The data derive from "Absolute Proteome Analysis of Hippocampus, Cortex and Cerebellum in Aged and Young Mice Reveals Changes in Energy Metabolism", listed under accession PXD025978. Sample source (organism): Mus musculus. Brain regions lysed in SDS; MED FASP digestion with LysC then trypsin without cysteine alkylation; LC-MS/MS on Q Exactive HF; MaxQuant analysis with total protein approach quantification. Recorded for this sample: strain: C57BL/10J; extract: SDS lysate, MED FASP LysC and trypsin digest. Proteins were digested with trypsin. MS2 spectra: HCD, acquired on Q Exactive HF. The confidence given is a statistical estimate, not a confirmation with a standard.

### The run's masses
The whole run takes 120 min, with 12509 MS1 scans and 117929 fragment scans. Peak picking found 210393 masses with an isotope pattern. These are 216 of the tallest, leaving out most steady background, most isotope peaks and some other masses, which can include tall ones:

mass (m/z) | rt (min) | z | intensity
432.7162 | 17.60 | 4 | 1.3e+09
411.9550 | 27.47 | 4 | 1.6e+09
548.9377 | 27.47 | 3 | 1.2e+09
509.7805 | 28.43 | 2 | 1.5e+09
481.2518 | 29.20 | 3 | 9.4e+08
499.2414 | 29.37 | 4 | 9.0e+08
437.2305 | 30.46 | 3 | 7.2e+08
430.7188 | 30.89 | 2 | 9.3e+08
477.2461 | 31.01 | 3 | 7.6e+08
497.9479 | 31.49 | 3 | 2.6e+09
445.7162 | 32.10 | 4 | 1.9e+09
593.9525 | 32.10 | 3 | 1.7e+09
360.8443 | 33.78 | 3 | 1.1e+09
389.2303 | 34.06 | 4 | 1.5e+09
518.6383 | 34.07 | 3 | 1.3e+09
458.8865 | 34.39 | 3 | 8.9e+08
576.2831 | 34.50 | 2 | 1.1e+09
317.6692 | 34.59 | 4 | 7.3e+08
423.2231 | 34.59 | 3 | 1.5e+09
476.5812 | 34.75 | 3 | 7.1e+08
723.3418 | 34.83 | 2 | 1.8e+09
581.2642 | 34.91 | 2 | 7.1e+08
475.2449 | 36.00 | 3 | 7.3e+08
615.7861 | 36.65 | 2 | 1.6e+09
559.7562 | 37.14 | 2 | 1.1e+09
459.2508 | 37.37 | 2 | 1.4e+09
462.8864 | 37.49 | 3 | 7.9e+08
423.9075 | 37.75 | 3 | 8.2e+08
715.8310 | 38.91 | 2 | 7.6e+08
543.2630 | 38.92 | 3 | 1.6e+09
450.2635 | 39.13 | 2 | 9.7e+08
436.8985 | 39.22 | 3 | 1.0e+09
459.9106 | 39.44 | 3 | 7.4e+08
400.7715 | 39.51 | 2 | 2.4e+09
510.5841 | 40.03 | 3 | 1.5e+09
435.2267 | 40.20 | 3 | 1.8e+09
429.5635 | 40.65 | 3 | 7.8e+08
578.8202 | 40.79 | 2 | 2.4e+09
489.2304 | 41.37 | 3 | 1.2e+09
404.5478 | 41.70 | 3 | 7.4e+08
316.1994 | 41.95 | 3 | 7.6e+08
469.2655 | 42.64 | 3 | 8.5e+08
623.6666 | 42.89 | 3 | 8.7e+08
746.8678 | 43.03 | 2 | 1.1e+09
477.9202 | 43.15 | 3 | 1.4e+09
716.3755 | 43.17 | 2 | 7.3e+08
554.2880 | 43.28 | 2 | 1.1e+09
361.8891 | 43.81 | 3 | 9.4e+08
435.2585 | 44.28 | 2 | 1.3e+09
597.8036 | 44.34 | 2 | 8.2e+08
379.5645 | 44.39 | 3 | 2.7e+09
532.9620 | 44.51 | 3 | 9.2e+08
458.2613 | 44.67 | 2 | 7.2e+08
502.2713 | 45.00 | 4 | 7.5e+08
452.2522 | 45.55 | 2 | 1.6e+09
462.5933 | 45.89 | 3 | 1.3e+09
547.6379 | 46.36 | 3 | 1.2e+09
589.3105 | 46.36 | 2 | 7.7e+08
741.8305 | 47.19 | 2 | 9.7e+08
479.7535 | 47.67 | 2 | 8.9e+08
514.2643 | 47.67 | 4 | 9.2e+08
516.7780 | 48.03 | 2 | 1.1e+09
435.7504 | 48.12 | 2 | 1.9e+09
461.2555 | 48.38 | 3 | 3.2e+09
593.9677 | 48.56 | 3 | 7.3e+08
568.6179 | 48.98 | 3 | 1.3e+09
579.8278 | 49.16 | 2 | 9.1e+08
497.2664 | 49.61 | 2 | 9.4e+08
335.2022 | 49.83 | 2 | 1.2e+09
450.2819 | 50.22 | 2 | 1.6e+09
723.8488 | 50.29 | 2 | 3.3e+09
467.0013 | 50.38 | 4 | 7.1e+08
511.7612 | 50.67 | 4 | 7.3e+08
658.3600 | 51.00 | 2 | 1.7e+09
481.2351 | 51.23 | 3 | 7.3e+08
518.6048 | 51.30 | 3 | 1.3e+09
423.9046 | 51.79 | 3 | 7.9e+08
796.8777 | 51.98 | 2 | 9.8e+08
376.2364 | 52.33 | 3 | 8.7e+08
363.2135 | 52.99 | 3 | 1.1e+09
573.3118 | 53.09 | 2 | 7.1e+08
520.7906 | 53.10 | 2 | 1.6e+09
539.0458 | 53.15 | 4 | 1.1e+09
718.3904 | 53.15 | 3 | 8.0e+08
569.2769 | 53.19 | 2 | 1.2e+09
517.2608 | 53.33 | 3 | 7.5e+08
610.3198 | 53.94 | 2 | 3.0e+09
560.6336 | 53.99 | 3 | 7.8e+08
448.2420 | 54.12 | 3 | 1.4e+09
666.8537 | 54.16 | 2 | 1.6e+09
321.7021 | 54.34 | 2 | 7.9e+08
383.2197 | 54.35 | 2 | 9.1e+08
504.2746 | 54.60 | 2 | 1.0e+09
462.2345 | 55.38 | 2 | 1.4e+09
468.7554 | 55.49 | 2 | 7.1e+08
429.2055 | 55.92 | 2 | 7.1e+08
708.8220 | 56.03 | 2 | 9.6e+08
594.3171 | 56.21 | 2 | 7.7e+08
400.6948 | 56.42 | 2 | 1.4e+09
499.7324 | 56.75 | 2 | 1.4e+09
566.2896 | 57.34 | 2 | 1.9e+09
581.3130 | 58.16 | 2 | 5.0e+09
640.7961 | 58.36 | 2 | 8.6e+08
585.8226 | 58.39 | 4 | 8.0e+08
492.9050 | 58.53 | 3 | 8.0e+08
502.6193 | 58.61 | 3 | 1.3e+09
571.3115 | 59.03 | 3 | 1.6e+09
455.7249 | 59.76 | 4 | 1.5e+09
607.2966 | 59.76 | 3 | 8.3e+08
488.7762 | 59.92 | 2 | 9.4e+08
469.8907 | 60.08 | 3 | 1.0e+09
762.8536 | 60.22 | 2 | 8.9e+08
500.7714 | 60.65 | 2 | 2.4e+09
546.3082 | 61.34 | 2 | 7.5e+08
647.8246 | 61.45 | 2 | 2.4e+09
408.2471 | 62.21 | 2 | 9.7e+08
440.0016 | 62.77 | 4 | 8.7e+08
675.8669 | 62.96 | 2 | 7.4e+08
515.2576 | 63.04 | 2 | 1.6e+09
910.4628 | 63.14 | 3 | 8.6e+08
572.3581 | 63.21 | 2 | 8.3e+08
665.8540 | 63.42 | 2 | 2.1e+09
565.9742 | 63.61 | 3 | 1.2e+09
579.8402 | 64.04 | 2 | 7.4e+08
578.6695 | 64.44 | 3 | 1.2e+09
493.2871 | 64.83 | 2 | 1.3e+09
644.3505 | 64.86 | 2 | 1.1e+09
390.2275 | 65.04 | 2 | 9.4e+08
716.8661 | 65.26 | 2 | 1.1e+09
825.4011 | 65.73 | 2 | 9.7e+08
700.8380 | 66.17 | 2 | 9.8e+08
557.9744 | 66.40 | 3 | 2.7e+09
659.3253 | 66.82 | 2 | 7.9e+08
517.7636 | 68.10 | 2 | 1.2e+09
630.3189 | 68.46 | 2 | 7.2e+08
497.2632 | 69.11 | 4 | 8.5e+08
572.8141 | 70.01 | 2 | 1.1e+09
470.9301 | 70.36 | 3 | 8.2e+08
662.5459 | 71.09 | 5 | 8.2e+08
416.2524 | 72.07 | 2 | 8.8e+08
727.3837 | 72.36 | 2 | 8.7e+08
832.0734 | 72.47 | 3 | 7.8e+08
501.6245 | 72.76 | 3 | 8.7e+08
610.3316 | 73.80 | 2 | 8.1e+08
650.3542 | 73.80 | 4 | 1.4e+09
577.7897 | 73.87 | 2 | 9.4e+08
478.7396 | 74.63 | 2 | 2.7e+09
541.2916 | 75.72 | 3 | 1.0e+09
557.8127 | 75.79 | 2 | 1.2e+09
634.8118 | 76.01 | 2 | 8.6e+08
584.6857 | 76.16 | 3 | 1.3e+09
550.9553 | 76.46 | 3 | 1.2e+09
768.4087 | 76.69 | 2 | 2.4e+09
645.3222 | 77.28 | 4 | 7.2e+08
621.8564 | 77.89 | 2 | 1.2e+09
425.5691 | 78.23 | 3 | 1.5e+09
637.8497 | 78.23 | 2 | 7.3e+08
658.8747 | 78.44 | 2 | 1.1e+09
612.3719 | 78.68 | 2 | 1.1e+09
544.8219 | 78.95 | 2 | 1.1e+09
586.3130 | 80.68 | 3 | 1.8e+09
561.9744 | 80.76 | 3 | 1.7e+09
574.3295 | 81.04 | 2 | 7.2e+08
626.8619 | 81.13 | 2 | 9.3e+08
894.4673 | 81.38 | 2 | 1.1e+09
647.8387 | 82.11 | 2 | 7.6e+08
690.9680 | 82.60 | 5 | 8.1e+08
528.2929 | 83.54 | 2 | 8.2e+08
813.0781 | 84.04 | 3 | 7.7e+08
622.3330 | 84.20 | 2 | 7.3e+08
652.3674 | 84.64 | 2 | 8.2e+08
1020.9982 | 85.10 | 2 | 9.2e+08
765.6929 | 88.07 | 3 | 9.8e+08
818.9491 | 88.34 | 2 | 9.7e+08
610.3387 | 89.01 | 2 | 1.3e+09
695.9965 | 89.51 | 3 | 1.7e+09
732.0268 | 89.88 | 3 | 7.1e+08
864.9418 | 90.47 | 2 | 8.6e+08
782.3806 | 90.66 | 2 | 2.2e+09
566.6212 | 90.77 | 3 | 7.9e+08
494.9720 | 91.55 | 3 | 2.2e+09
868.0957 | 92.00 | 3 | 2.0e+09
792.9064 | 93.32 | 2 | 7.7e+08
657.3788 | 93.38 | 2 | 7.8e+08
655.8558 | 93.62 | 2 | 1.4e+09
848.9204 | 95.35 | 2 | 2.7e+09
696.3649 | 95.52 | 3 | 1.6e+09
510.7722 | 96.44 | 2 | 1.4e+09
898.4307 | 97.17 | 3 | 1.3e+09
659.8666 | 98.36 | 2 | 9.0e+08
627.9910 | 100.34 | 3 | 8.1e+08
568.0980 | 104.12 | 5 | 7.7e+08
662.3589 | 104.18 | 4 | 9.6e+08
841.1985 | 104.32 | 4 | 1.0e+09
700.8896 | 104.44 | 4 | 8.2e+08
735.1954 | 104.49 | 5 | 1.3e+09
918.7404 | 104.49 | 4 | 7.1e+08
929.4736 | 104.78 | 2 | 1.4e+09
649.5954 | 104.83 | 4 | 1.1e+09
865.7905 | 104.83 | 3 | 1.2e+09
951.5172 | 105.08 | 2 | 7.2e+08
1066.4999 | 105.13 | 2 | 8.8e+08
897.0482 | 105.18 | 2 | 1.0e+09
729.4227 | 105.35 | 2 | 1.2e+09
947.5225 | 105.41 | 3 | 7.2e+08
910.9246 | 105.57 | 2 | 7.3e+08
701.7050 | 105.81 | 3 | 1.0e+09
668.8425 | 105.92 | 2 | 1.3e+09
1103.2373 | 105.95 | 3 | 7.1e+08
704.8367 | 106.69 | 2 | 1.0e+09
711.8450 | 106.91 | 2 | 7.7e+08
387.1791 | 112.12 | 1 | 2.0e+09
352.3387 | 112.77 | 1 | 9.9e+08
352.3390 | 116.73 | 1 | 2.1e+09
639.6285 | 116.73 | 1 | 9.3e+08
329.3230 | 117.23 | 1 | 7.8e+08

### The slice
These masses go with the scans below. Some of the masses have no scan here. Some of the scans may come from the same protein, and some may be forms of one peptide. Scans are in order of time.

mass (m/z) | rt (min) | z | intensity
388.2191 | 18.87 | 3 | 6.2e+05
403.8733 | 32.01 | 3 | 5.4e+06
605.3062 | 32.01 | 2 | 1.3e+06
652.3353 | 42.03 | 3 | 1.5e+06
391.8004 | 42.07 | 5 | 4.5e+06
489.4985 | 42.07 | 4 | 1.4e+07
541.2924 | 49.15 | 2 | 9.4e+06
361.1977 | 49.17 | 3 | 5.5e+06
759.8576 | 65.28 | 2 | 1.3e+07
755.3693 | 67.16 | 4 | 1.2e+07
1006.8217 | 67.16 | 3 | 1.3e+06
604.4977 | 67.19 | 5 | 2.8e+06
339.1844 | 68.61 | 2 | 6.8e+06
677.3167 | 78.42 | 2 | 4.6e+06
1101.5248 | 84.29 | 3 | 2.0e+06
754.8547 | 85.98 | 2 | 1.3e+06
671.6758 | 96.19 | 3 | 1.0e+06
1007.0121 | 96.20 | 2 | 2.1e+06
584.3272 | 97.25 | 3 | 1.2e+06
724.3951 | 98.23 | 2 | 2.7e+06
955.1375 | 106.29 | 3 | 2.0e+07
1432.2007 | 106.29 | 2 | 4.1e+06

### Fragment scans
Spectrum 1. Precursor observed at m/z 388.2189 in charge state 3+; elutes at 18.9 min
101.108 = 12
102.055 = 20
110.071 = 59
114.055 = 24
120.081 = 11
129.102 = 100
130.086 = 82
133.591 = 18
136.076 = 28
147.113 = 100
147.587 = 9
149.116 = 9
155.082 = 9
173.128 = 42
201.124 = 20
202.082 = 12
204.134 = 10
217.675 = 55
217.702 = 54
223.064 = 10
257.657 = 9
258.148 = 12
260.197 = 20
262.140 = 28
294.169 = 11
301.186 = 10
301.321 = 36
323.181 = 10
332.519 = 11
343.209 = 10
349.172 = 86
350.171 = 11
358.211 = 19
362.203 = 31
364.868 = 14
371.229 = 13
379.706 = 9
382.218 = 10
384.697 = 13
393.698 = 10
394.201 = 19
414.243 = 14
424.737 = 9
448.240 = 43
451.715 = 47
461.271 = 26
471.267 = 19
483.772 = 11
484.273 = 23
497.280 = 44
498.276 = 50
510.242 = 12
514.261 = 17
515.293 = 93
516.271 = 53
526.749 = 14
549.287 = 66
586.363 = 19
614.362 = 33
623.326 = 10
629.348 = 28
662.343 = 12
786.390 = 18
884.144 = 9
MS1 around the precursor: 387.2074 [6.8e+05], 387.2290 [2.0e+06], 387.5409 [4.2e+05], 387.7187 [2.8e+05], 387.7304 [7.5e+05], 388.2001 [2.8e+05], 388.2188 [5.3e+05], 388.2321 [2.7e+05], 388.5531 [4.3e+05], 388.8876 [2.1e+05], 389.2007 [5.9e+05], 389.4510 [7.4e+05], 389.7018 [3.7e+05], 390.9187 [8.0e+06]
Proposed peptide: VRSATVTVSDK 0.99
Assignments: {"K immonium": 101.11, "b2-17^2": 120.08, "y1-18": 129.10, "y1-17": 130.09, "y1": 147.11, "internal TV-28": 173.13, "internal TV": 201.12, "b5^2": 258.15, "y2": 262.14, "b3": 343.21, "y3": 349.17, "b7^2": 358.21, "precursor-18^3": 382.22, "b4": 414.24, "y4": 448.24, "b5-18": 497.28, "b5": 515.29, "y5": 549.29, "a6": 586.36, "b6": 614.36}

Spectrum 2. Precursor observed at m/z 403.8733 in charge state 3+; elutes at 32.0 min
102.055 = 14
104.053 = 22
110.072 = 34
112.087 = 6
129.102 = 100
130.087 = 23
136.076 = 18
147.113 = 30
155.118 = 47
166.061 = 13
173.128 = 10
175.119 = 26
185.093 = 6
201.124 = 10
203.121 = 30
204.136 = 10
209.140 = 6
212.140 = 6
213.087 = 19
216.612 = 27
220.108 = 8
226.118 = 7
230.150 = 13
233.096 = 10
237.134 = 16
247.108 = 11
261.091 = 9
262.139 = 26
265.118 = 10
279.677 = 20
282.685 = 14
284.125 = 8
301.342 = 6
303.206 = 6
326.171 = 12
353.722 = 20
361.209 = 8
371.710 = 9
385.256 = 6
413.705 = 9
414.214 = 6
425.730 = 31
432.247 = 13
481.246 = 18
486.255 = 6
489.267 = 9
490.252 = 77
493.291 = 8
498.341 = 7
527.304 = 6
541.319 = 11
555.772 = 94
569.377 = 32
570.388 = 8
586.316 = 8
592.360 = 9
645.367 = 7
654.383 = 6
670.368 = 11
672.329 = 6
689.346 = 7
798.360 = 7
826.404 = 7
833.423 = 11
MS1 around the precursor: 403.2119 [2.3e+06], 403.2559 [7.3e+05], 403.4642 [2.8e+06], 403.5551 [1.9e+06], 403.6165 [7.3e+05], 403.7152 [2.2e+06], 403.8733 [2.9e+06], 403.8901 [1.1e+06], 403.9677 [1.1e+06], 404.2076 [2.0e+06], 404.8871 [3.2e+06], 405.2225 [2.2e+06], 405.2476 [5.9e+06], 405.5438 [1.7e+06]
Proposed peptide: VMEYENRIR 0.99
Assignments: {"E immonium": 102.06, "M immonium": 104.05, "R-17 immonium": 112.09, "Y immonium": 136.08, "y1": 175.12, "a2": 203.12, "y4^2": 279.68, "y6^2": 425.73, "y7-18^2": 481.25, "y7^2": 490.25, "y4-17": 541.32, "y8^2": 555.77, "y5-17": 670.37, "y6-17": 833.42}

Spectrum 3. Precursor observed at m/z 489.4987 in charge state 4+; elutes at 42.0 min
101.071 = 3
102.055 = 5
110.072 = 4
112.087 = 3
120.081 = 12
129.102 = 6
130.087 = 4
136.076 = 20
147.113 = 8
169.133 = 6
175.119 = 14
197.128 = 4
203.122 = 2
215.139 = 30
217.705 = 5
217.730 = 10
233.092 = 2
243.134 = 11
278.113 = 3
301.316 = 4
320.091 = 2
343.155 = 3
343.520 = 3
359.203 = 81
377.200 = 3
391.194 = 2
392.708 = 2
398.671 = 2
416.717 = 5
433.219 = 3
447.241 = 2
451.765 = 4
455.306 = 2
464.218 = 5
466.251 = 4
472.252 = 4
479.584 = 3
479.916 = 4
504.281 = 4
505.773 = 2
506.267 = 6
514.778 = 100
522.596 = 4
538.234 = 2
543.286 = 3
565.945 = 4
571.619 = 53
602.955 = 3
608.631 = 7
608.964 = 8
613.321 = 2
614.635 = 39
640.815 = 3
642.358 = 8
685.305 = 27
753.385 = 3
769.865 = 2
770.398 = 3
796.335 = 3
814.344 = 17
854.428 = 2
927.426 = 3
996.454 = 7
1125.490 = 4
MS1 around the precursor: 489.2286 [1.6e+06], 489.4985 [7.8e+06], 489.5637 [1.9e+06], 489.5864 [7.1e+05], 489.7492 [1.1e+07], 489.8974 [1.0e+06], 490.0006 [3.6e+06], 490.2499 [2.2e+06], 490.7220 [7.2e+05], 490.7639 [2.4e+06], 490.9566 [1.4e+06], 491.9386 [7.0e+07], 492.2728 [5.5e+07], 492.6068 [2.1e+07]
Proposed peptide: LEFERHDPVDGRISER 0.99
Assignments: {"E immonium": 102.06, "H immonium": 110.07, "R-17 immonium": 112.09, "F immonium": 120.08, "internal PV-28": 169.13, "y1": 175.12, "internal PV": 197.13, "a2": 215.14, "b2": 243.13, "y9^3": 343.52, "y6^2": 359.20, "y3": 391.19, "y7^2": 416.72, "internal FER": 433.22, "b7^2": 464.22, "y8^2": 466.25, "y12^3": 479.58, "y12^3 isotope": 479.92, "y4": 504.28, "y9-18^2": 505.77, "y9-17^2": 506.27, "y9^2": 514.78, "y13^3": 522.60, "internal ERHD": 538.23, "y14^3": 571.62, "y15^3": 614.64, "y11^2": 640.82, "b7": 927.43}

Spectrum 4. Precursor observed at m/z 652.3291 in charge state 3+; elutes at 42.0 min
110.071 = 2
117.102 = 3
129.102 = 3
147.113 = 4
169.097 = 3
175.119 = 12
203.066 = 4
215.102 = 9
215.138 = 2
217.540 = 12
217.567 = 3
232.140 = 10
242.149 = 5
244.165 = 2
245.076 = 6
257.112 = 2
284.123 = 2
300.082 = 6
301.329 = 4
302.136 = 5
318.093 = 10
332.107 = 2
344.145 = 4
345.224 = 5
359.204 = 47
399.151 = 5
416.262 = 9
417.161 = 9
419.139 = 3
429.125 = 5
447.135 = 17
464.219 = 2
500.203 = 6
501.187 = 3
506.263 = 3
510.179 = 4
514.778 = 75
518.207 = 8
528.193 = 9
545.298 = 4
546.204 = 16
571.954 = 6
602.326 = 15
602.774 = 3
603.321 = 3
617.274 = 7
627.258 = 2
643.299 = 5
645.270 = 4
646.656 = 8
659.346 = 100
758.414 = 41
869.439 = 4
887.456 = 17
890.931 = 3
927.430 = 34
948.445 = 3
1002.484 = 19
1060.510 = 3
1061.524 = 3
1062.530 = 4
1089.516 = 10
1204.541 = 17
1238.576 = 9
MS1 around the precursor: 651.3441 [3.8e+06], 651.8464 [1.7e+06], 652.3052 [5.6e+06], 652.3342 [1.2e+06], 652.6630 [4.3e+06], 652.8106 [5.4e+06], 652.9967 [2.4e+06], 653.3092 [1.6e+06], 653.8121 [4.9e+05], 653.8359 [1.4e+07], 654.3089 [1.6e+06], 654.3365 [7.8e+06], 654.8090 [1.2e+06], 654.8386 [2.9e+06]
Same neutral mass as scan 3, in a different charge state and at about the same time. Recurring here: scan 3's b7, b7^2, y1, y6^2 and y9^2.
Proposed peptide: LEFERHDPVDGRISER 0.60
Assignments: {"H immonium": 110.07, "y1": 175.12, "a2": 215.14, "y6^2": 359.20, "b7^2": 464.22, "y9-17^2": 506.26, "y9^2": 514.78, "precursor-17^3": 646.66, "b15^2": 890.93, "b7": 927.43, "b10": 1238.58}

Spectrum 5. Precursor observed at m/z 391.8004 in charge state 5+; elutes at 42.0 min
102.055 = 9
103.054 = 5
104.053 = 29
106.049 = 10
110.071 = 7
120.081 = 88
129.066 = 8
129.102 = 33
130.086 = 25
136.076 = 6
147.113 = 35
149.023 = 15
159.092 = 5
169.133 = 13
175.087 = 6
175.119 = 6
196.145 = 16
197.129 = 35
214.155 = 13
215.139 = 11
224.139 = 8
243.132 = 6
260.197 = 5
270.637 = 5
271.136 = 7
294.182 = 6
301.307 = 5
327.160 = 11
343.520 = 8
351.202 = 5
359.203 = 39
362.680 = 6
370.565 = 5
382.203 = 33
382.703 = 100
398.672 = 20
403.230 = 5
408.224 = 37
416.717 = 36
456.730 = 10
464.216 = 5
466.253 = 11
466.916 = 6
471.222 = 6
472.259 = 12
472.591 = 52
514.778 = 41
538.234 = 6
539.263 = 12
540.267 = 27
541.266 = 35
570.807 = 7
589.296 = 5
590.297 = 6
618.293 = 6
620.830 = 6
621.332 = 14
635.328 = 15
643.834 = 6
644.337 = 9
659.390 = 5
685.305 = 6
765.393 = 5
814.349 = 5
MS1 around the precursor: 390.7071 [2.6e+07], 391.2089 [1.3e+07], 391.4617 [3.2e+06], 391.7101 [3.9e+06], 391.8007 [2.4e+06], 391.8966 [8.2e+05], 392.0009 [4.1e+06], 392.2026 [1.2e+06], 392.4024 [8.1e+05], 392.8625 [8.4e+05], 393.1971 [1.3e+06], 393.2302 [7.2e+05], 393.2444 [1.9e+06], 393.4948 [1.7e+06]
Same neutral mass as scan 3, in a different charge state and at about the same time. The peaks in common include scan 3's b2, b7^2, y1, y6^2, y7^2, y8^2, y9^2 and y9^3.
Proposed peptide: LEFERHDPVDGRISER 0.90
Assignments: {"E immonium": 102.06, "H immonium": 110.07, "F immonium": 120.08, "y1": 175.12, "a2": 215.14, "b2": 243.13, "y9^3": 343.52, "y6^2": 359.20, "y7^2": 416.72, "b7^2": 464.22, "y8^2": 466.25, "y9^2": 514.78, "internal ERHD": 538.23}

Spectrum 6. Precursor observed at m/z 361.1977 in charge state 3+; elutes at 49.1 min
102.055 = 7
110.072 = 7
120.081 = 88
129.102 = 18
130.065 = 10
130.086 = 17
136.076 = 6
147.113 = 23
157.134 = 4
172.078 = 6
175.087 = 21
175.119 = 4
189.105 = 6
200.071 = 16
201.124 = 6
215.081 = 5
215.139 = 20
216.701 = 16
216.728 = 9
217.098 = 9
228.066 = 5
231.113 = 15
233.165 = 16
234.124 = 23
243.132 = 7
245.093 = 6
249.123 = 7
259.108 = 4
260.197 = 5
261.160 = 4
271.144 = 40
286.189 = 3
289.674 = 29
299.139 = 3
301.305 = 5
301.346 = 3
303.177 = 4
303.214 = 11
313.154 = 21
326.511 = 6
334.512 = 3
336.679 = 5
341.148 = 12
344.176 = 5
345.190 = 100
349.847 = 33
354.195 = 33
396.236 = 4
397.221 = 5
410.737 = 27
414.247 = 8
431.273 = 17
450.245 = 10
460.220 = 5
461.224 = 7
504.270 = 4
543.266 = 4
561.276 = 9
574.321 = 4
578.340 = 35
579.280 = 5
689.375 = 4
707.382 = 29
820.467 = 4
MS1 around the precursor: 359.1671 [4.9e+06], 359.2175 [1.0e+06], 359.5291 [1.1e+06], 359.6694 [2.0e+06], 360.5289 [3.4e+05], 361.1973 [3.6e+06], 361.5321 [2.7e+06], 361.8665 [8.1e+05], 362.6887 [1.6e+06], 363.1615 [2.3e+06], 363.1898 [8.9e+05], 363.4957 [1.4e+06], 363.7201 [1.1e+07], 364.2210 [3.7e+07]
Proposed peptide: NFLEFQRK 0.99
Assignments: {"E immonium": 102.06, "F immonium": 120.08, "y1-18": 129.10, "y1-17": 130.09, "y1": 147.11, "internal LE-28": 215.14, "internal FL-28": 233.17, "a2": 234.12, "internal LE": 243.13, "b2-17": 245.09, "internal FL": 261.16, "y2-17": 286.19, "y4^2": 289.67, "y2": 303.21, "y5-18^2": 345.19, "y5^2": 354.20, "y6^2": 410.74, "y3-17": 414.25, "y3": 431.27, "internal EFQR": 561.28, "y4": 578.34, "y5-18": 689.38, "y5": 707.38, "y6": 820.47}

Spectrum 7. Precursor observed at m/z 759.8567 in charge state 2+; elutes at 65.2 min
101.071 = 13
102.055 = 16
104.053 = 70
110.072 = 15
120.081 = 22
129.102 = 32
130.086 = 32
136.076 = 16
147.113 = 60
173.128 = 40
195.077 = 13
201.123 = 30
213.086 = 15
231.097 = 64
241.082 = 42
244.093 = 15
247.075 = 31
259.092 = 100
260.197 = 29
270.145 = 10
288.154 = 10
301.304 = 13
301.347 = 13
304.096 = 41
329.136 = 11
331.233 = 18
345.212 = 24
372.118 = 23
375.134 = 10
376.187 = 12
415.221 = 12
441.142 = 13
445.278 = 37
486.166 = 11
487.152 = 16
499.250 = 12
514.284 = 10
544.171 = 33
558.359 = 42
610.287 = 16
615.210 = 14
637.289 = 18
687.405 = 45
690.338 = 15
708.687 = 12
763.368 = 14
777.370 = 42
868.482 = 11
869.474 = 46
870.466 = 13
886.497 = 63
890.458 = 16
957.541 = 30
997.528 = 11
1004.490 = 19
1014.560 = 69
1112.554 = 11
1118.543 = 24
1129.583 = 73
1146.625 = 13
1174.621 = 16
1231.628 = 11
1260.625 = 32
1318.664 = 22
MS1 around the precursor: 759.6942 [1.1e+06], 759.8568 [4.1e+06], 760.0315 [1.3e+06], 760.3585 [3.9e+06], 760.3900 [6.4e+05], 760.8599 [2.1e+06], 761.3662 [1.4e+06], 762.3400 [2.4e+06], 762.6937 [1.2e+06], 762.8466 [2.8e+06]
Proposed peptide: EEMDGAQAELNALK 0.99
Assignments: {"Q immonium": 101.07, "a1": 102.06, "M immonium": 104.05, "y1-18": 129.10, "y1-17": 130.09, "y1": 147.11, "a2": 231.10, "b2-18": 241.08, "internal DGA": 244.09, "internal MD": 247.08, "b2": 259.09, "y2": 260.20, "internal MDG": 304.10, "y3": 331.23, "b3-18": 372.12, "internal MDGA": 375.13, "y4": 445.28, "b4-18": 487.15, "b5-18": 544.17, "y5": 558.36, "b6-18": 615.21, "y6": 687.41, "y8-18": 868.48, "y8-17": 869.47, "y8": 886.50, "y9": 957.54, "y10-17": 997.53, "y10": 1014.56, "y11-17": 1112.55, "y11": 1129.58, "y12": 1260.63}

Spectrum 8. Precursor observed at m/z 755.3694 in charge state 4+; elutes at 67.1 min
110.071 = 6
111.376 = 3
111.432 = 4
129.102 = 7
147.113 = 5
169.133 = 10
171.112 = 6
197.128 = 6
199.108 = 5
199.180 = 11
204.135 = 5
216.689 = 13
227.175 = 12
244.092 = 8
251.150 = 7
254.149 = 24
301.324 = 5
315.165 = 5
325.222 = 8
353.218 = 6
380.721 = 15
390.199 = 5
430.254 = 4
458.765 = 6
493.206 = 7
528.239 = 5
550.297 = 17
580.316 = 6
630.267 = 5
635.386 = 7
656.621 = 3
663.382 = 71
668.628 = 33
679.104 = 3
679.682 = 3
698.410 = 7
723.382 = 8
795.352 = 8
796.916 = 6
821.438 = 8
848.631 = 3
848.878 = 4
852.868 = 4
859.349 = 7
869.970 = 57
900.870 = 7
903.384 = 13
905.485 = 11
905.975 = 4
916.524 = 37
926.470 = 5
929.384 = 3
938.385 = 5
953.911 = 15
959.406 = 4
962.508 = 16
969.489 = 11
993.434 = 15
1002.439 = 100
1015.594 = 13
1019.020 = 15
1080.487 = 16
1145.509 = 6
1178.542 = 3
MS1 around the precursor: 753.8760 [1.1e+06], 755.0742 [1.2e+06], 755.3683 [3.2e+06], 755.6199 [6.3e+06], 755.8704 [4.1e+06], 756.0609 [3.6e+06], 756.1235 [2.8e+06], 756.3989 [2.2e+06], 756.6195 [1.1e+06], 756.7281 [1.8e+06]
Proposed peptide: HLEGLLPVGVPTTDTQRTEDTQHCGEGK 0.99
Assignments: {"H immonium": 110.07, "y1-18": 129.10, "y1": 147.11, "internal PV-28": 169.13, "internal GL": 171.11, "internal PV": 197.13, "internal PT": 199.11, "internal LL-28": 199.18, "y2": 204.14, "internal LL": 227.18, "internal GEG": 244.09, "b2": 251.15, "internal PVG": 254.15, "y3-18": 315.17, "internal PVGV": 353.22, "b7^2": 380.72, "y4": 390.20, "b8^2": 430.25, "b9^2": 458.77, "y5": 493.21, "b5": 550.30, "y6": 630.27, "a6": 635.39, "b6": 663.38, "y18^3": 668.63, "y14^2": 795.35, "y15^2": 852.87, "y16^2": 903.38, "b9": 916.52, "y17^2": 953.91, "y18-18^2": 993.43, "y18^2": 1002.44, "b10": 1015.59, "y20^2": 1080.49, "y22^2": 1178.54}

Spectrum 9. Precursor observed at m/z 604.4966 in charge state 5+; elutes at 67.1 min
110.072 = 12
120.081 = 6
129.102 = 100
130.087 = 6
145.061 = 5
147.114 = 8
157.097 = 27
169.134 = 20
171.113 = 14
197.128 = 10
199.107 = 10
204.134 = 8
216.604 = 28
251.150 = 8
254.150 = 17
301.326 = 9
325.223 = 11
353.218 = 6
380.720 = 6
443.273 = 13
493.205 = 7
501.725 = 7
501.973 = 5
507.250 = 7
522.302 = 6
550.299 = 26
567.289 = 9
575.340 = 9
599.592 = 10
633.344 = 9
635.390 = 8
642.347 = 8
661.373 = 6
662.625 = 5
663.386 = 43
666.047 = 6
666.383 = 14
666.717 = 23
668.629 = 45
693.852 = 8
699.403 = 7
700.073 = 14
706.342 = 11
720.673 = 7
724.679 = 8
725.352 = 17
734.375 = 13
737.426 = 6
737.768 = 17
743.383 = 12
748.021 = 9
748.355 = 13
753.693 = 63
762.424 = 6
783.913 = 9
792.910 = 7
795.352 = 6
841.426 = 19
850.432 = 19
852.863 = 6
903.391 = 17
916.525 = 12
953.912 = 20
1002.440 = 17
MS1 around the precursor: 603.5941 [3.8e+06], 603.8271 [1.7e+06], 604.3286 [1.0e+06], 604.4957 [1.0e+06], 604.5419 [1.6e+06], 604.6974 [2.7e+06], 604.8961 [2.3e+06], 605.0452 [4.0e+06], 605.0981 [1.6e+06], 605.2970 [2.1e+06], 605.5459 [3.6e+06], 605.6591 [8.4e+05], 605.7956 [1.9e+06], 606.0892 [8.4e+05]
Same neutral mass as scan 8, at another charge and at about the same time. Recurring here: that scan's y2, y5, y14^2, y15^2, y16^2, y17^2, y18^2 and y18^3.
Proposed peptide: HLEGLLPVGVPTTDTQRTEDTQHCGEGK 0.99
Assignments: {"H immonium": 110.07, "y1-18": 129.10, "y1-17": 130.09, "y1": 147.11, "y2": 204.13, "b2": 251.15, "internal PVG": 254.15, "internal PVGV": 353.22, "b7^2": 380.72, "y5": 493.21, "a5": 522.30, "b5": 550.30, "a6": 635.39, "b6": 663.39, "y18^3": 668.63, "y14^2": 795.35, "y15^2": 852.86, "y16^2": 903.39, "b9": 916.53, "y17^2": 953.91, "y18^2": 1002.44}

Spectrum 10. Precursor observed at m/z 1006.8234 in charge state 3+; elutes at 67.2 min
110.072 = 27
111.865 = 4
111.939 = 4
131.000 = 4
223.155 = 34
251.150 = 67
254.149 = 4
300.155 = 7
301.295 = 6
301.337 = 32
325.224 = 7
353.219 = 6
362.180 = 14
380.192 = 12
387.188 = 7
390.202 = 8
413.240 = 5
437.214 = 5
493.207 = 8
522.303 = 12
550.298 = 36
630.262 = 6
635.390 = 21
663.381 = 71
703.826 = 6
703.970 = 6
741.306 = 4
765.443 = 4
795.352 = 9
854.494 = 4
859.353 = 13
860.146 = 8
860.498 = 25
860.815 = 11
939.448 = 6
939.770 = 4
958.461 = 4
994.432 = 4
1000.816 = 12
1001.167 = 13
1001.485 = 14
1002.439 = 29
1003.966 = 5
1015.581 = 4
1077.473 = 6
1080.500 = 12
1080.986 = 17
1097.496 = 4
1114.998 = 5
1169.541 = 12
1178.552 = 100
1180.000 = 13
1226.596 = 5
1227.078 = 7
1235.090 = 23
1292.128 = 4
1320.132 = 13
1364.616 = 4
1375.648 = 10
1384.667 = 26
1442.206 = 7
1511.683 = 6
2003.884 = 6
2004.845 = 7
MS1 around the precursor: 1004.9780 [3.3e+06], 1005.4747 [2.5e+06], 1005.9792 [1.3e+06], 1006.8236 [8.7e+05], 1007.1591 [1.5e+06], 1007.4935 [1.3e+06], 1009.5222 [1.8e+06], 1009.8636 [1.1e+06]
Same neutral mass as scan 8, in a different charge state and at about the same time. Shared peaks include scan 8's b10, y4, y5, y6, y14^2, y18^2, y20^2 and y22^2.
Proposed peptide: HLEGLLPVGVPTTDTQRTEDTQHCGEGK 0.90
Assignments: {"H immonium": 110.07, "a2": 223.16, "b2": 251.15, "internal PVG": 254.15, "internal LEG": 300.16, "internal PVGV": 353.22, "b3-18": 362.18, "b3": 380.19, "y4": 390.20, "internal LEGL": 413.24, "b4": 437.21, "y5": 493.21, "a5": 522.30, "b5": 550.30, "y6": 630.26, "a6": 635.39, "b6": 663.38, "y7-17": 741.31, "y14^2": 795.35, "precursor-18^3": 1000.82, "y18^2": 1002.44, "b10": 1015.58, "y20^2": 1080.50, "y22-18^2": 1169.54, "y22^2": 1178.55, "y23^2": 1235.09, "y25^2": 1320.13, "y26-18^2": 1375.65, "y26^2": 1384.67, "y18": 2003.88}

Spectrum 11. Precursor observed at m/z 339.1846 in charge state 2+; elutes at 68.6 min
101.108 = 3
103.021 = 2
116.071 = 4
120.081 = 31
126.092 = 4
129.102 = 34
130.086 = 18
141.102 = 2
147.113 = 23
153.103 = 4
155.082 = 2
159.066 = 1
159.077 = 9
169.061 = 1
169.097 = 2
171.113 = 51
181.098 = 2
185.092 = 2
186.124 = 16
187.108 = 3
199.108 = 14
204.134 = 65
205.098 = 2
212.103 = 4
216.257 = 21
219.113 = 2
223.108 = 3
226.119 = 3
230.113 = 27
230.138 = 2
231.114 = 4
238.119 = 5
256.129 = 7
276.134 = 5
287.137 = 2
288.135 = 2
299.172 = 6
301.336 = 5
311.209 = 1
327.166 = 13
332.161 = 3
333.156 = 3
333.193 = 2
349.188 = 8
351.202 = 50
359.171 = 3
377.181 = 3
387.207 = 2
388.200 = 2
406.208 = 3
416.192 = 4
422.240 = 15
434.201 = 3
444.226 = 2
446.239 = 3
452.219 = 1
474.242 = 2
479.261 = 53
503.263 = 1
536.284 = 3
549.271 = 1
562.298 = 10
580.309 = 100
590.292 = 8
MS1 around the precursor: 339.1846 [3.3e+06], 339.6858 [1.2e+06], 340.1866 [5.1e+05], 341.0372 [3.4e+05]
Proposed peptide: AFGTPGK 0.65
Assignments: {"K immonium": 101.11, "F immonium": 120.08, "y1-18": 129.10, "y1-17": 130.09, "y1": 147.11, "y2-18": 186.12, "y2-17": 187.11, "y2": 204.13, "b2": 219.11, "internal GTP-18": 238.12, "internal GTP": 256.13, "b3": 276.13, "a4": 349.19, "b4-18": 359.17, "b4": 377.18}

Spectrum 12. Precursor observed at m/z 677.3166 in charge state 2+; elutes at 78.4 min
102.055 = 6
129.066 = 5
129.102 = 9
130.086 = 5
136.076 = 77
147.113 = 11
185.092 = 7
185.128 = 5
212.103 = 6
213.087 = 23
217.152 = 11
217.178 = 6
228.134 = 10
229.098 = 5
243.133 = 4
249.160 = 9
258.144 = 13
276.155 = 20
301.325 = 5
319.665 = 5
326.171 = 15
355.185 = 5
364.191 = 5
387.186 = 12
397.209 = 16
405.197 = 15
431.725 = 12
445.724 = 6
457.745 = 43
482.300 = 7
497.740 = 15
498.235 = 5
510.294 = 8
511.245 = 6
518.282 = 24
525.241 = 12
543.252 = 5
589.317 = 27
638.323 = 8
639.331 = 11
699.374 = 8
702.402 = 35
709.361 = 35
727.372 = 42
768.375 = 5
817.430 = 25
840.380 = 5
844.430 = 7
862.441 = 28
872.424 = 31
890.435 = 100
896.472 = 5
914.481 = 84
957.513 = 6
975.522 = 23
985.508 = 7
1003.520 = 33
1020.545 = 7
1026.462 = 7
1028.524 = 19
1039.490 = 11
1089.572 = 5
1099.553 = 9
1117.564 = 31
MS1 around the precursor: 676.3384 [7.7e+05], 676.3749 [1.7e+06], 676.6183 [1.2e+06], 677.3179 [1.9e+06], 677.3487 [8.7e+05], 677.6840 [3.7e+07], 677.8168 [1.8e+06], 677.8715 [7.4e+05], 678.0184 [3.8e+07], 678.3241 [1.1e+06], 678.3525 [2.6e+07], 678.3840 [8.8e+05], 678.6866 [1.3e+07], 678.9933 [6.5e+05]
Proposed peptide: no peptide assigned
Seems to contain ions of: EQERLAYINPDLALEEK, 3+, precursor 677.69. Ions: y1 147.11, y2 276.16, y3 405.20, y4 518.28, b4 543.25, y5 589.32, y6 702.40, b6 727.37, y7 817.43, b7 890.44, y8 914.48, b8 1003.52, y9 1028.52, b9 1117.56

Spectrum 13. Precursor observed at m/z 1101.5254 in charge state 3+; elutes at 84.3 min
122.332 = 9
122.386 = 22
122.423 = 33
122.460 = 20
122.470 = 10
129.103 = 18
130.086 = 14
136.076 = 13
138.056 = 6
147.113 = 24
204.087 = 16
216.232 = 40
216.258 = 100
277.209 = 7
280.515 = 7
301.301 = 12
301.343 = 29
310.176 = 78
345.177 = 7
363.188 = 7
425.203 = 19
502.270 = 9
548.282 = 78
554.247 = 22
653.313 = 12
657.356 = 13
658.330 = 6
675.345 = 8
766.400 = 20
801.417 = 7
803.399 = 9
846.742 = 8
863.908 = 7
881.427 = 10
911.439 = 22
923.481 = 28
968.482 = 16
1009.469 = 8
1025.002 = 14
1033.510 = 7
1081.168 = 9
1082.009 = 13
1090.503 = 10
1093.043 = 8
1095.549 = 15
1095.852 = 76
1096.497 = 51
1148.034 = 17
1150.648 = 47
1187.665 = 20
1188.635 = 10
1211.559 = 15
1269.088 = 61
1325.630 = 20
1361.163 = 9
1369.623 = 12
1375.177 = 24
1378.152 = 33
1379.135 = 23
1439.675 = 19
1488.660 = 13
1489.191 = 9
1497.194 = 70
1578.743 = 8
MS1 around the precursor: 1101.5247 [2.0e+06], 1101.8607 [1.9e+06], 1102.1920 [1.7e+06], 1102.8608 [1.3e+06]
Proposed peptide: RYLDGLTAERTSQNSELNNMQDLVEDYK 0.90
Assignments: {"y1-18": 129.10, "y1-17": 130.09, "Y immonium": 136.08, "y1": 147.11, "y2": 310.18, "y3": 425.20, "b4": 548.28, "y4": 554.25, "y5": 653.31, "y6": 766.40, "b7-18": 801.42, "b14^2": 803.40, "y7": 881.43, "b16^2": 911.44, "y8": 1009.47, "b18^2": 1025.00, "b19^2": 1082.01, "precursor-17^3": 1095.85, "b21^2": 1211.56, "b22^2": 1269.09, "b23^2": 1325.63, "y24-17^2": 1369.62, "b24^2": 1375.18, "y24^2": 1378.15, "b25^2": 1439.68, "b26-17^2": 1488.66, "b26^2": 1497.19, "b27^2": 1578.74}

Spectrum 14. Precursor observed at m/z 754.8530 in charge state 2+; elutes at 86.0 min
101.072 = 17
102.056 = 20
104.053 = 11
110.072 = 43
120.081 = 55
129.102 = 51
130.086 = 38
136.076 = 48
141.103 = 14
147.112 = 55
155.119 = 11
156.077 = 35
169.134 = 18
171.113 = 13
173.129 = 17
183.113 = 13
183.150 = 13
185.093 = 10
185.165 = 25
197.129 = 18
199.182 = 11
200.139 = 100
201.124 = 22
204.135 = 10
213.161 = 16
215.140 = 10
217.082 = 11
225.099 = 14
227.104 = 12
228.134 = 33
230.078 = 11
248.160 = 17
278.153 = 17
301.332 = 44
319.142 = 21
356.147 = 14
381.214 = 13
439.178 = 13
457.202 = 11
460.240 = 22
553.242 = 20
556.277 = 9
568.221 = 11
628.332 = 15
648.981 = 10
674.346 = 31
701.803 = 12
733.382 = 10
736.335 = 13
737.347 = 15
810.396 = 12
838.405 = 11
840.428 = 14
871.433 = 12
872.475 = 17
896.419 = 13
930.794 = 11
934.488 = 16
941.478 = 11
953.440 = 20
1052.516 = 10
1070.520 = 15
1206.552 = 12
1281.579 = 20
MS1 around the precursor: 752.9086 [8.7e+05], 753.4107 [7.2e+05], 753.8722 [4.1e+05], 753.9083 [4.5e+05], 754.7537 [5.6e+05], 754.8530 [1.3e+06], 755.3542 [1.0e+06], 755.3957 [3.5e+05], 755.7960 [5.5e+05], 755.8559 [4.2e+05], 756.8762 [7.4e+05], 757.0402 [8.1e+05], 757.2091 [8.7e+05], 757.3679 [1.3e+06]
Proposed peptide: NINDVDTALSFYH 0.99
Assignments: {"H immonium": 110.07, "F immonium": 120.08, "Y immonium": 136.08, "y1": 156.08, "a2": 200.14, "b2": 228.13, "y2": 319.14, "b4": 457.20, "y4": 553.24, "b5": 556.28, "y6": 737.35, "y7": 838.41, "y8": 953.44, "y9": 1052.52, "y11": 1281.58}

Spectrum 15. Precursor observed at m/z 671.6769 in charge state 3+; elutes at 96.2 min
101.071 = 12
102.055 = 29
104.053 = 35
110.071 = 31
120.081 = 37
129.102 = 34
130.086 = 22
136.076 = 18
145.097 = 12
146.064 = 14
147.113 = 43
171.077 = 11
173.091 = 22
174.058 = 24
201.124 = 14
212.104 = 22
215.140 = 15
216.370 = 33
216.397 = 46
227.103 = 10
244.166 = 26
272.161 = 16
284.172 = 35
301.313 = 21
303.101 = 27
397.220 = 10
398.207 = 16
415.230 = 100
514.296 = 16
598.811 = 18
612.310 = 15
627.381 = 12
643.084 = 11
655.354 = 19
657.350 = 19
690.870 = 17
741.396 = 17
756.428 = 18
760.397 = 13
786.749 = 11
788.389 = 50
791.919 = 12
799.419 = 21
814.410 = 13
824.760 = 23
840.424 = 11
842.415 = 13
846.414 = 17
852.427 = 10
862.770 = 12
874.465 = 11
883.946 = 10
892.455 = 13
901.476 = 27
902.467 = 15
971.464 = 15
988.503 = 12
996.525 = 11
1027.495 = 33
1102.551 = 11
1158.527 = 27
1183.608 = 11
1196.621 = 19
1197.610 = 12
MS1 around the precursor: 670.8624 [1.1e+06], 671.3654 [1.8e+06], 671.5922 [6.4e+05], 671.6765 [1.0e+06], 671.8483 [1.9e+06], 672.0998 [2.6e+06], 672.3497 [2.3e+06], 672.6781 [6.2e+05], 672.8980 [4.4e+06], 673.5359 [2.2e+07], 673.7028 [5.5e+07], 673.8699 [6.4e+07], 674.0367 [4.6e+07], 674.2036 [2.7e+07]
Proposed peptide: [Acetyl]-MEIPRQTEMVELVPNGK 0.99
Assignments: {"Q immonium": 101.07, "E immonium": 102.06, "M immonium": 104.05, "y1-18": 129.10, "y1-17": 130.09, "a1": 146.06, "y1": 147.11, "b1": 174.06, "b2": 303.10, "y4-18": 397.22, "y4-17": 398.21, "y4": 415.23, "y5": 514.30, "internal PRQTE": 612.31, "y6": 627.38, "y7": 756.43, "y14^2": 799.42, "b8": 1027.50, "b9": 1158.53}
Likely also present: VQRAVCMLSNTTAIAEAWARLDHK, 4+, precursor 671.85. Ions: y2 284.17, b6 657.35, b7 788.39, b8 901.48, b9 988.50, b10 1102.55, y10 1196.62

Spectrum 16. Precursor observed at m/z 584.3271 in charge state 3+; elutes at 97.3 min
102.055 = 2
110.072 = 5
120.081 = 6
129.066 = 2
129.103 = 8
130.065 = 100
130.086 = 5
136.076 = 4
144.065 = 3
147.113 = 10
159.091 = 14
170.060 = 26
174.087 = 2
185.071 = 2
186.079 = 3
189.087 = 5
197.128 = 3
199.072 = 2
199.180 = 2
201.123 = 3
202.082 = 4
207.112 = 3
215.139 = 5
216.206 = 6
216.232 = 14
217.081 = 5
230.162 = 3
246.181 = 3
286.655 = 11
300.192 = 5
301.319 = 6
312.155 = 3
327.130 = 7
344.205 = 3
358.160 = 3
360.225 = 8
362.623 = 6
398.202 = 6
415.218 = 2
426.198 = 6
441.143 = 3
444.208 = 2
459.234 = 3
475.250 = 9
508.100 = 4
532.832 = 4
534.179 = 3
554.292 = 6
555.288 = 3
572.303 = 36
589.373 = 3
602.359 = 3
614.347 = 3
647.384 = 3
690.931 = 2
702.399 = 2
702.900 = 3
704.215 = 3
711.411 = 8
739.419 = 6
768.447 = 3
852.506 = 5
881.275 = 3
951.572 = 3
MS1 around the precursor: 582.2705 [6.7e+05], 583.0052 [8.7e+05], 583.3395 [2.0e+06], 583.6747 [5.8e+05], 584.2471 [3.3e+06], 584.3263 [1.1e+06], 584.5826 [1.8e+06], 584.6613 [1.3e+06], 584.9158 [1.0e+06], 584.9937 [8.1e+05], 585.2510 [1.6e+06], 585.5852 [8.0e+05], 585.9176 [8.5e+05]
Proposed peptide: DTIEDILVLHLERGK 0.99
Assignments: {"E immonium": 102.06, "H immonium": 110.07, "y1-18": 129.10, "y1-17": 130.09, "y1": 147.11, "a2": 189.09, "b2-18": 199.07, "b2": 217.08, "b3-18": 312.16, "y9^2": 532.83, "y10^2": 589.37, "y5": 602.36, "y12-18^2": 702.40, "y12-17^2": 702.90, "y12^2": 711.41, "y6": 739.42, "y7": 852.51, "y8": 951.57}

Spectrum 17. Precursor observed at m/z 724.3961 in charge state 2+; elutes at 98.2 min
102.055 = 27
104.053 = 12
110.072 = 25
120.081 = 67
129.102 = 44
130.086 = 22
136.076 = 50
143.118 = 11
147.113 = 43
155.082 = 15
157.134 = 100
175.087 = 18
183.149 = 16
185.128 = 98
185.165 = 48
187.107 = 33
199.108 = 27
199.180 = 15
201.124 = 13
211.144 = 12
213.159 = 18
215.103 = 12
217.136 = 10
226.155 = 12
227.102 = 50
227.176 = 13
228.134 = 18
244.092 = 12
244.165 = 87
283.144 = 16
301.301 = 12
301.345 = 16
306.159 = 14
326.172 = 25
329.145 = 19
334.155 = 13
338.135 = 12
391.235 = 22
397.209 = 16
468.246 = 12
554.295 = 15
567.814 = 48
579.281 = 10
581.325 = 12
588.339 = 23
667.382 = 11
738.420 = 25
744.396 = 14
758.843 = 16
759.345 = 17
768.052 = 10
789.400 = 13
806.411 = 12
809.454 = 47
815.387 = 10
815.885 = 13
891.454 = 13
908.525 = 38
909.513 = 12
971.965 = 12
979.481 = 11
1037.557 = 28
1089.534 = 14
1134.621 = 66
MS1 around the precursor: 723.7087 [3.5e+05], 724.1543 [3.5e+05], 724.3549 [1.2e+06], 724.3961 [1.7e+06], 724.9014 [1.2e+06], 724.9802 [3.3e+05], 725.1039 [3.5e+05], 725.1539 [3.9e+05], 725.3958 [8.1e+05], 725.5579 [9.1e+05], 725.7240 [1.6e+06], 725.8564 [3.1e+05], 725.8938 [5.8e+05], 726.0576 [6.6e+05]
Proposed peptide: ALEPEVAALYFPK 0.99
Assignments: {"E immonium": 102.06, "F immonium": 120.08, "y1-18": 129.10, "y1-17": 130.09, "Y immonium": 136.08, "y1": 147.11, "a2": 157.13, "b2": 185.13, "internal EP-28": 199.11, "y2-18": 226.16, "internal EP": 227.10, "y2": 244.17, "internal PEV": 326.17, "y3": 391.24, "internal PEVA": 397.21, "internal PEVAA": 468.25, "y4": 554.30, "y10^2": 567.81, "internal PEVAAL": 581.33, "y5": 667.38, "y6": 738.42, "y7": 809.45, "y8": 908.53, "y9": 1037.56, "y10": 1134.62}

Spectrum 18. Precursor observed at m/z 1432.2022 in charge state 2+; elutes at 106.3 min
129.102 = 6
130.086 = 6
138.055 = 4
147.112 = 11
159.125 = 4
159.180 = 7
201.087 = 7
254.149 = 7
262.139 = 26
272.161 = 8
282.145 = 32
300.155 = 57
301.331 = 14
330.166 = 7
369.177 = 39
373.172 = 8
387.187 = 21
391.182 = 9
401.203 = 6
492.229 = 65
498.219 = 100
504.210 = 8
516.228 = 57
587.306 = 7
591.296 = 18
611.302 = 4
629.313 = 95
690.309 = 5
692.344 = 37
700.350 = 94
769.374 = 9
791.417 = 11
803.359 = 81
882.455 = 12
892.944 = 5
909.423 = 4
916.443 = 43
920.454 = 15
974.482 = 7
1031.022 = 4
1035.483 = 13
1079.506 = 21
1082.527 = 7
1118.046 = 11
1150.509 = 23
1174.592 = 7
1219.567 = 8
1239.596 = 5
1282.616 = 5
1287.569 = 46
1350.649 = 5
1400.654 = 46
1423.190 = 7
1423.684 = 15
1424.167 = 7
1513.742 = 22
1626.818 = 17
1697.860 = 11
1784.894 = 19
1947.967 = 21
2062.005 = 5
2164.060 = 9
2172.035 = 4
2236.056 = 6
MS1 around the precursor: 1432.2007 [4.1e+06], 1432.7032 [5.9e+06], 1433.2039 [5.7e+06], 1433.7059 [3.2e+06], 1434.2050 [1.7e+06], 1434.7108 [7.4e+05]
Proposed peptide: [Acetyl]-ASVSELACIYSALILHDDEVTVTEDK 0.99
Assignments: {"y1-18": 129.10, "y1-17": 130.09, "y1": 147.11, "b2": 201.09, "y2": 262.14, "a3": 272.16, "b3-18": 282.15, "b3": 300.16, "internal SEL": 330.17, "b4-18": 369.18, "y3-18": 373.17, "b4": 387.19, "y3": 391.18, "internal SELA": 401.20, "y4": 492.23, "b5-18": 498.22, "b5": 516.23, "y5": 591.30, "b6-18": 611.30, "b6": 629.31, "y6": 692.34, "b7": 700.35, "y7": 791.42, "b8": 803.36, "y16^2": 892.94, "b9": 916.44, "y8": 920.45, "y17^2": 974.48, "y18^2": 1031.02, "y9": 1035.48, "b10": 1079.51, "y19^2": 1082.53, "y20^2": 1118.05, "y10": 1150.51, "y21^2": 1174.59, "b12-18": 1219.57, "y23^2": 1282.62, "y11": 1287.57, "b13": 1350.65, "y12": 1400.65, "precursor-18^2": 1423.19, "precursor-17^2": 1423.68, "y13": 1513.74, "y14": 1626.82, "y15": 1697.86, "y16": 1784.89, "y17": 1947.97, "y19": 2164.06, "b20": 2172.04}

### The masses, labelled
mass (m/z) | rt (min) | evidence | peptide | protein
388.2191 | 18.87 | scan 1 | VRSATVTVSDK | Inpp5b
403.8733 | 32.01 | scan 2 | VMEYENRIR | Micu1
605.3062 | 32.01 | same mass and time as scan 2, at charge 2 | VMEYENRIR | Micu1
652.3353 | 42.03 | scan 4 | LEFERHDPVDGRISER (uncertain) | Micu1, if the peptide is right
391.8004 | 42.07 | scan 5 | LEFERHDPVDGRISER | Micu1
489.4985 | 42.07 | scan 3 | LEFERHDPVDGRISER | Micu1
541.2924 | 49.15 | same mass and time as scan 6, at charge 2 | NFLEFQRK | Micu1
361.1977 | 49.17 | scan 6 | NFLEFQRK | Micu1
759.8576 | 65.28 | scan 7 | EEMDGAQAELNALK | Tsg101
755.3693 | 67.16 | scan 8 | HLEGLLPVGVPTTDTQRTEDTQHCGEGK | Slc38a3
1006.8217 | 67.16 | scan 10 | HLEGLLPVGVPTTDTQRTEDTQHCGEGK | Slc38a3
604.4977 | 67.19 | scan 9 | HLEGLLPVGVPTTDTQRTEDTQHCGEGK | Slc38a3
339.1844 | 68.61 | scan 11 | AFGTPGK (uncertain) | Slc38a3, if the peptide is right
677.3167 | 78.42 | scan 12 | unassigned | -
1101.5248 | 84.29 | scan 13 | RYLDGLTAERTSQNSELNNMQDLVEDYK | KRT2 of Homo sapiens (or a close relative), a contaminant
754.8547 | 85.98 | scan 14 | NINDVDTALSFYH | Micu1
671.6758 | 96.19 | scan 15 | [Acetyl]-MEIPRQTEMVELVPNGK | Slc38a3
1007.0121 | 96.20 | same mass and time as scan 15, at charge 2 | [Acetyl]-MEIPRQTEMVELVPNGK | Slc38a3
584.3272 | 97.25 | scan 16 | DTIEDILVLHLERGK | Inpp5b
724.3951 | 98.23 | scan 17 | ALEPEVAALYFPK | Lpin2
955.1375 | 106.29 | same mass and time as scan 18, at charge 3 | [Acetyl]-ASVSELACIYSALILHDDEVTVTEDK | Rplp1
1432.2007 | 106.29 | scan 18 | [Acetyl]-ASVSELACIYSALILHDDEVTVTEDK | Rplp1

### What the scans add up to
- Scans 1 and 16: 2 peptides of Type II inositol 1,4,5-trisphosphate 5-phosphatase (Inpp5b, Q8K337). These scans cover residues 302-312 and 755-769 of its 993 residues.
- Scans 2, 3, 5, 6 and 14: 4 peptides of Calcium uptake protein 1, mitochondrial (Micu1, Q8VCX5). These scans cover residues 113-121, 297-304, 312-327 and 375-387 of its 477 residues. Scan 4 may belong here too.
- Scans 8, 9, 10 and 15: 2 peptides of Sodium-coupled neutral amino acid transporter 3 (Slc38a3, Q9DCP2). These scans cover residues 1-45 of its 505 residues. Scan 11 may belong here too.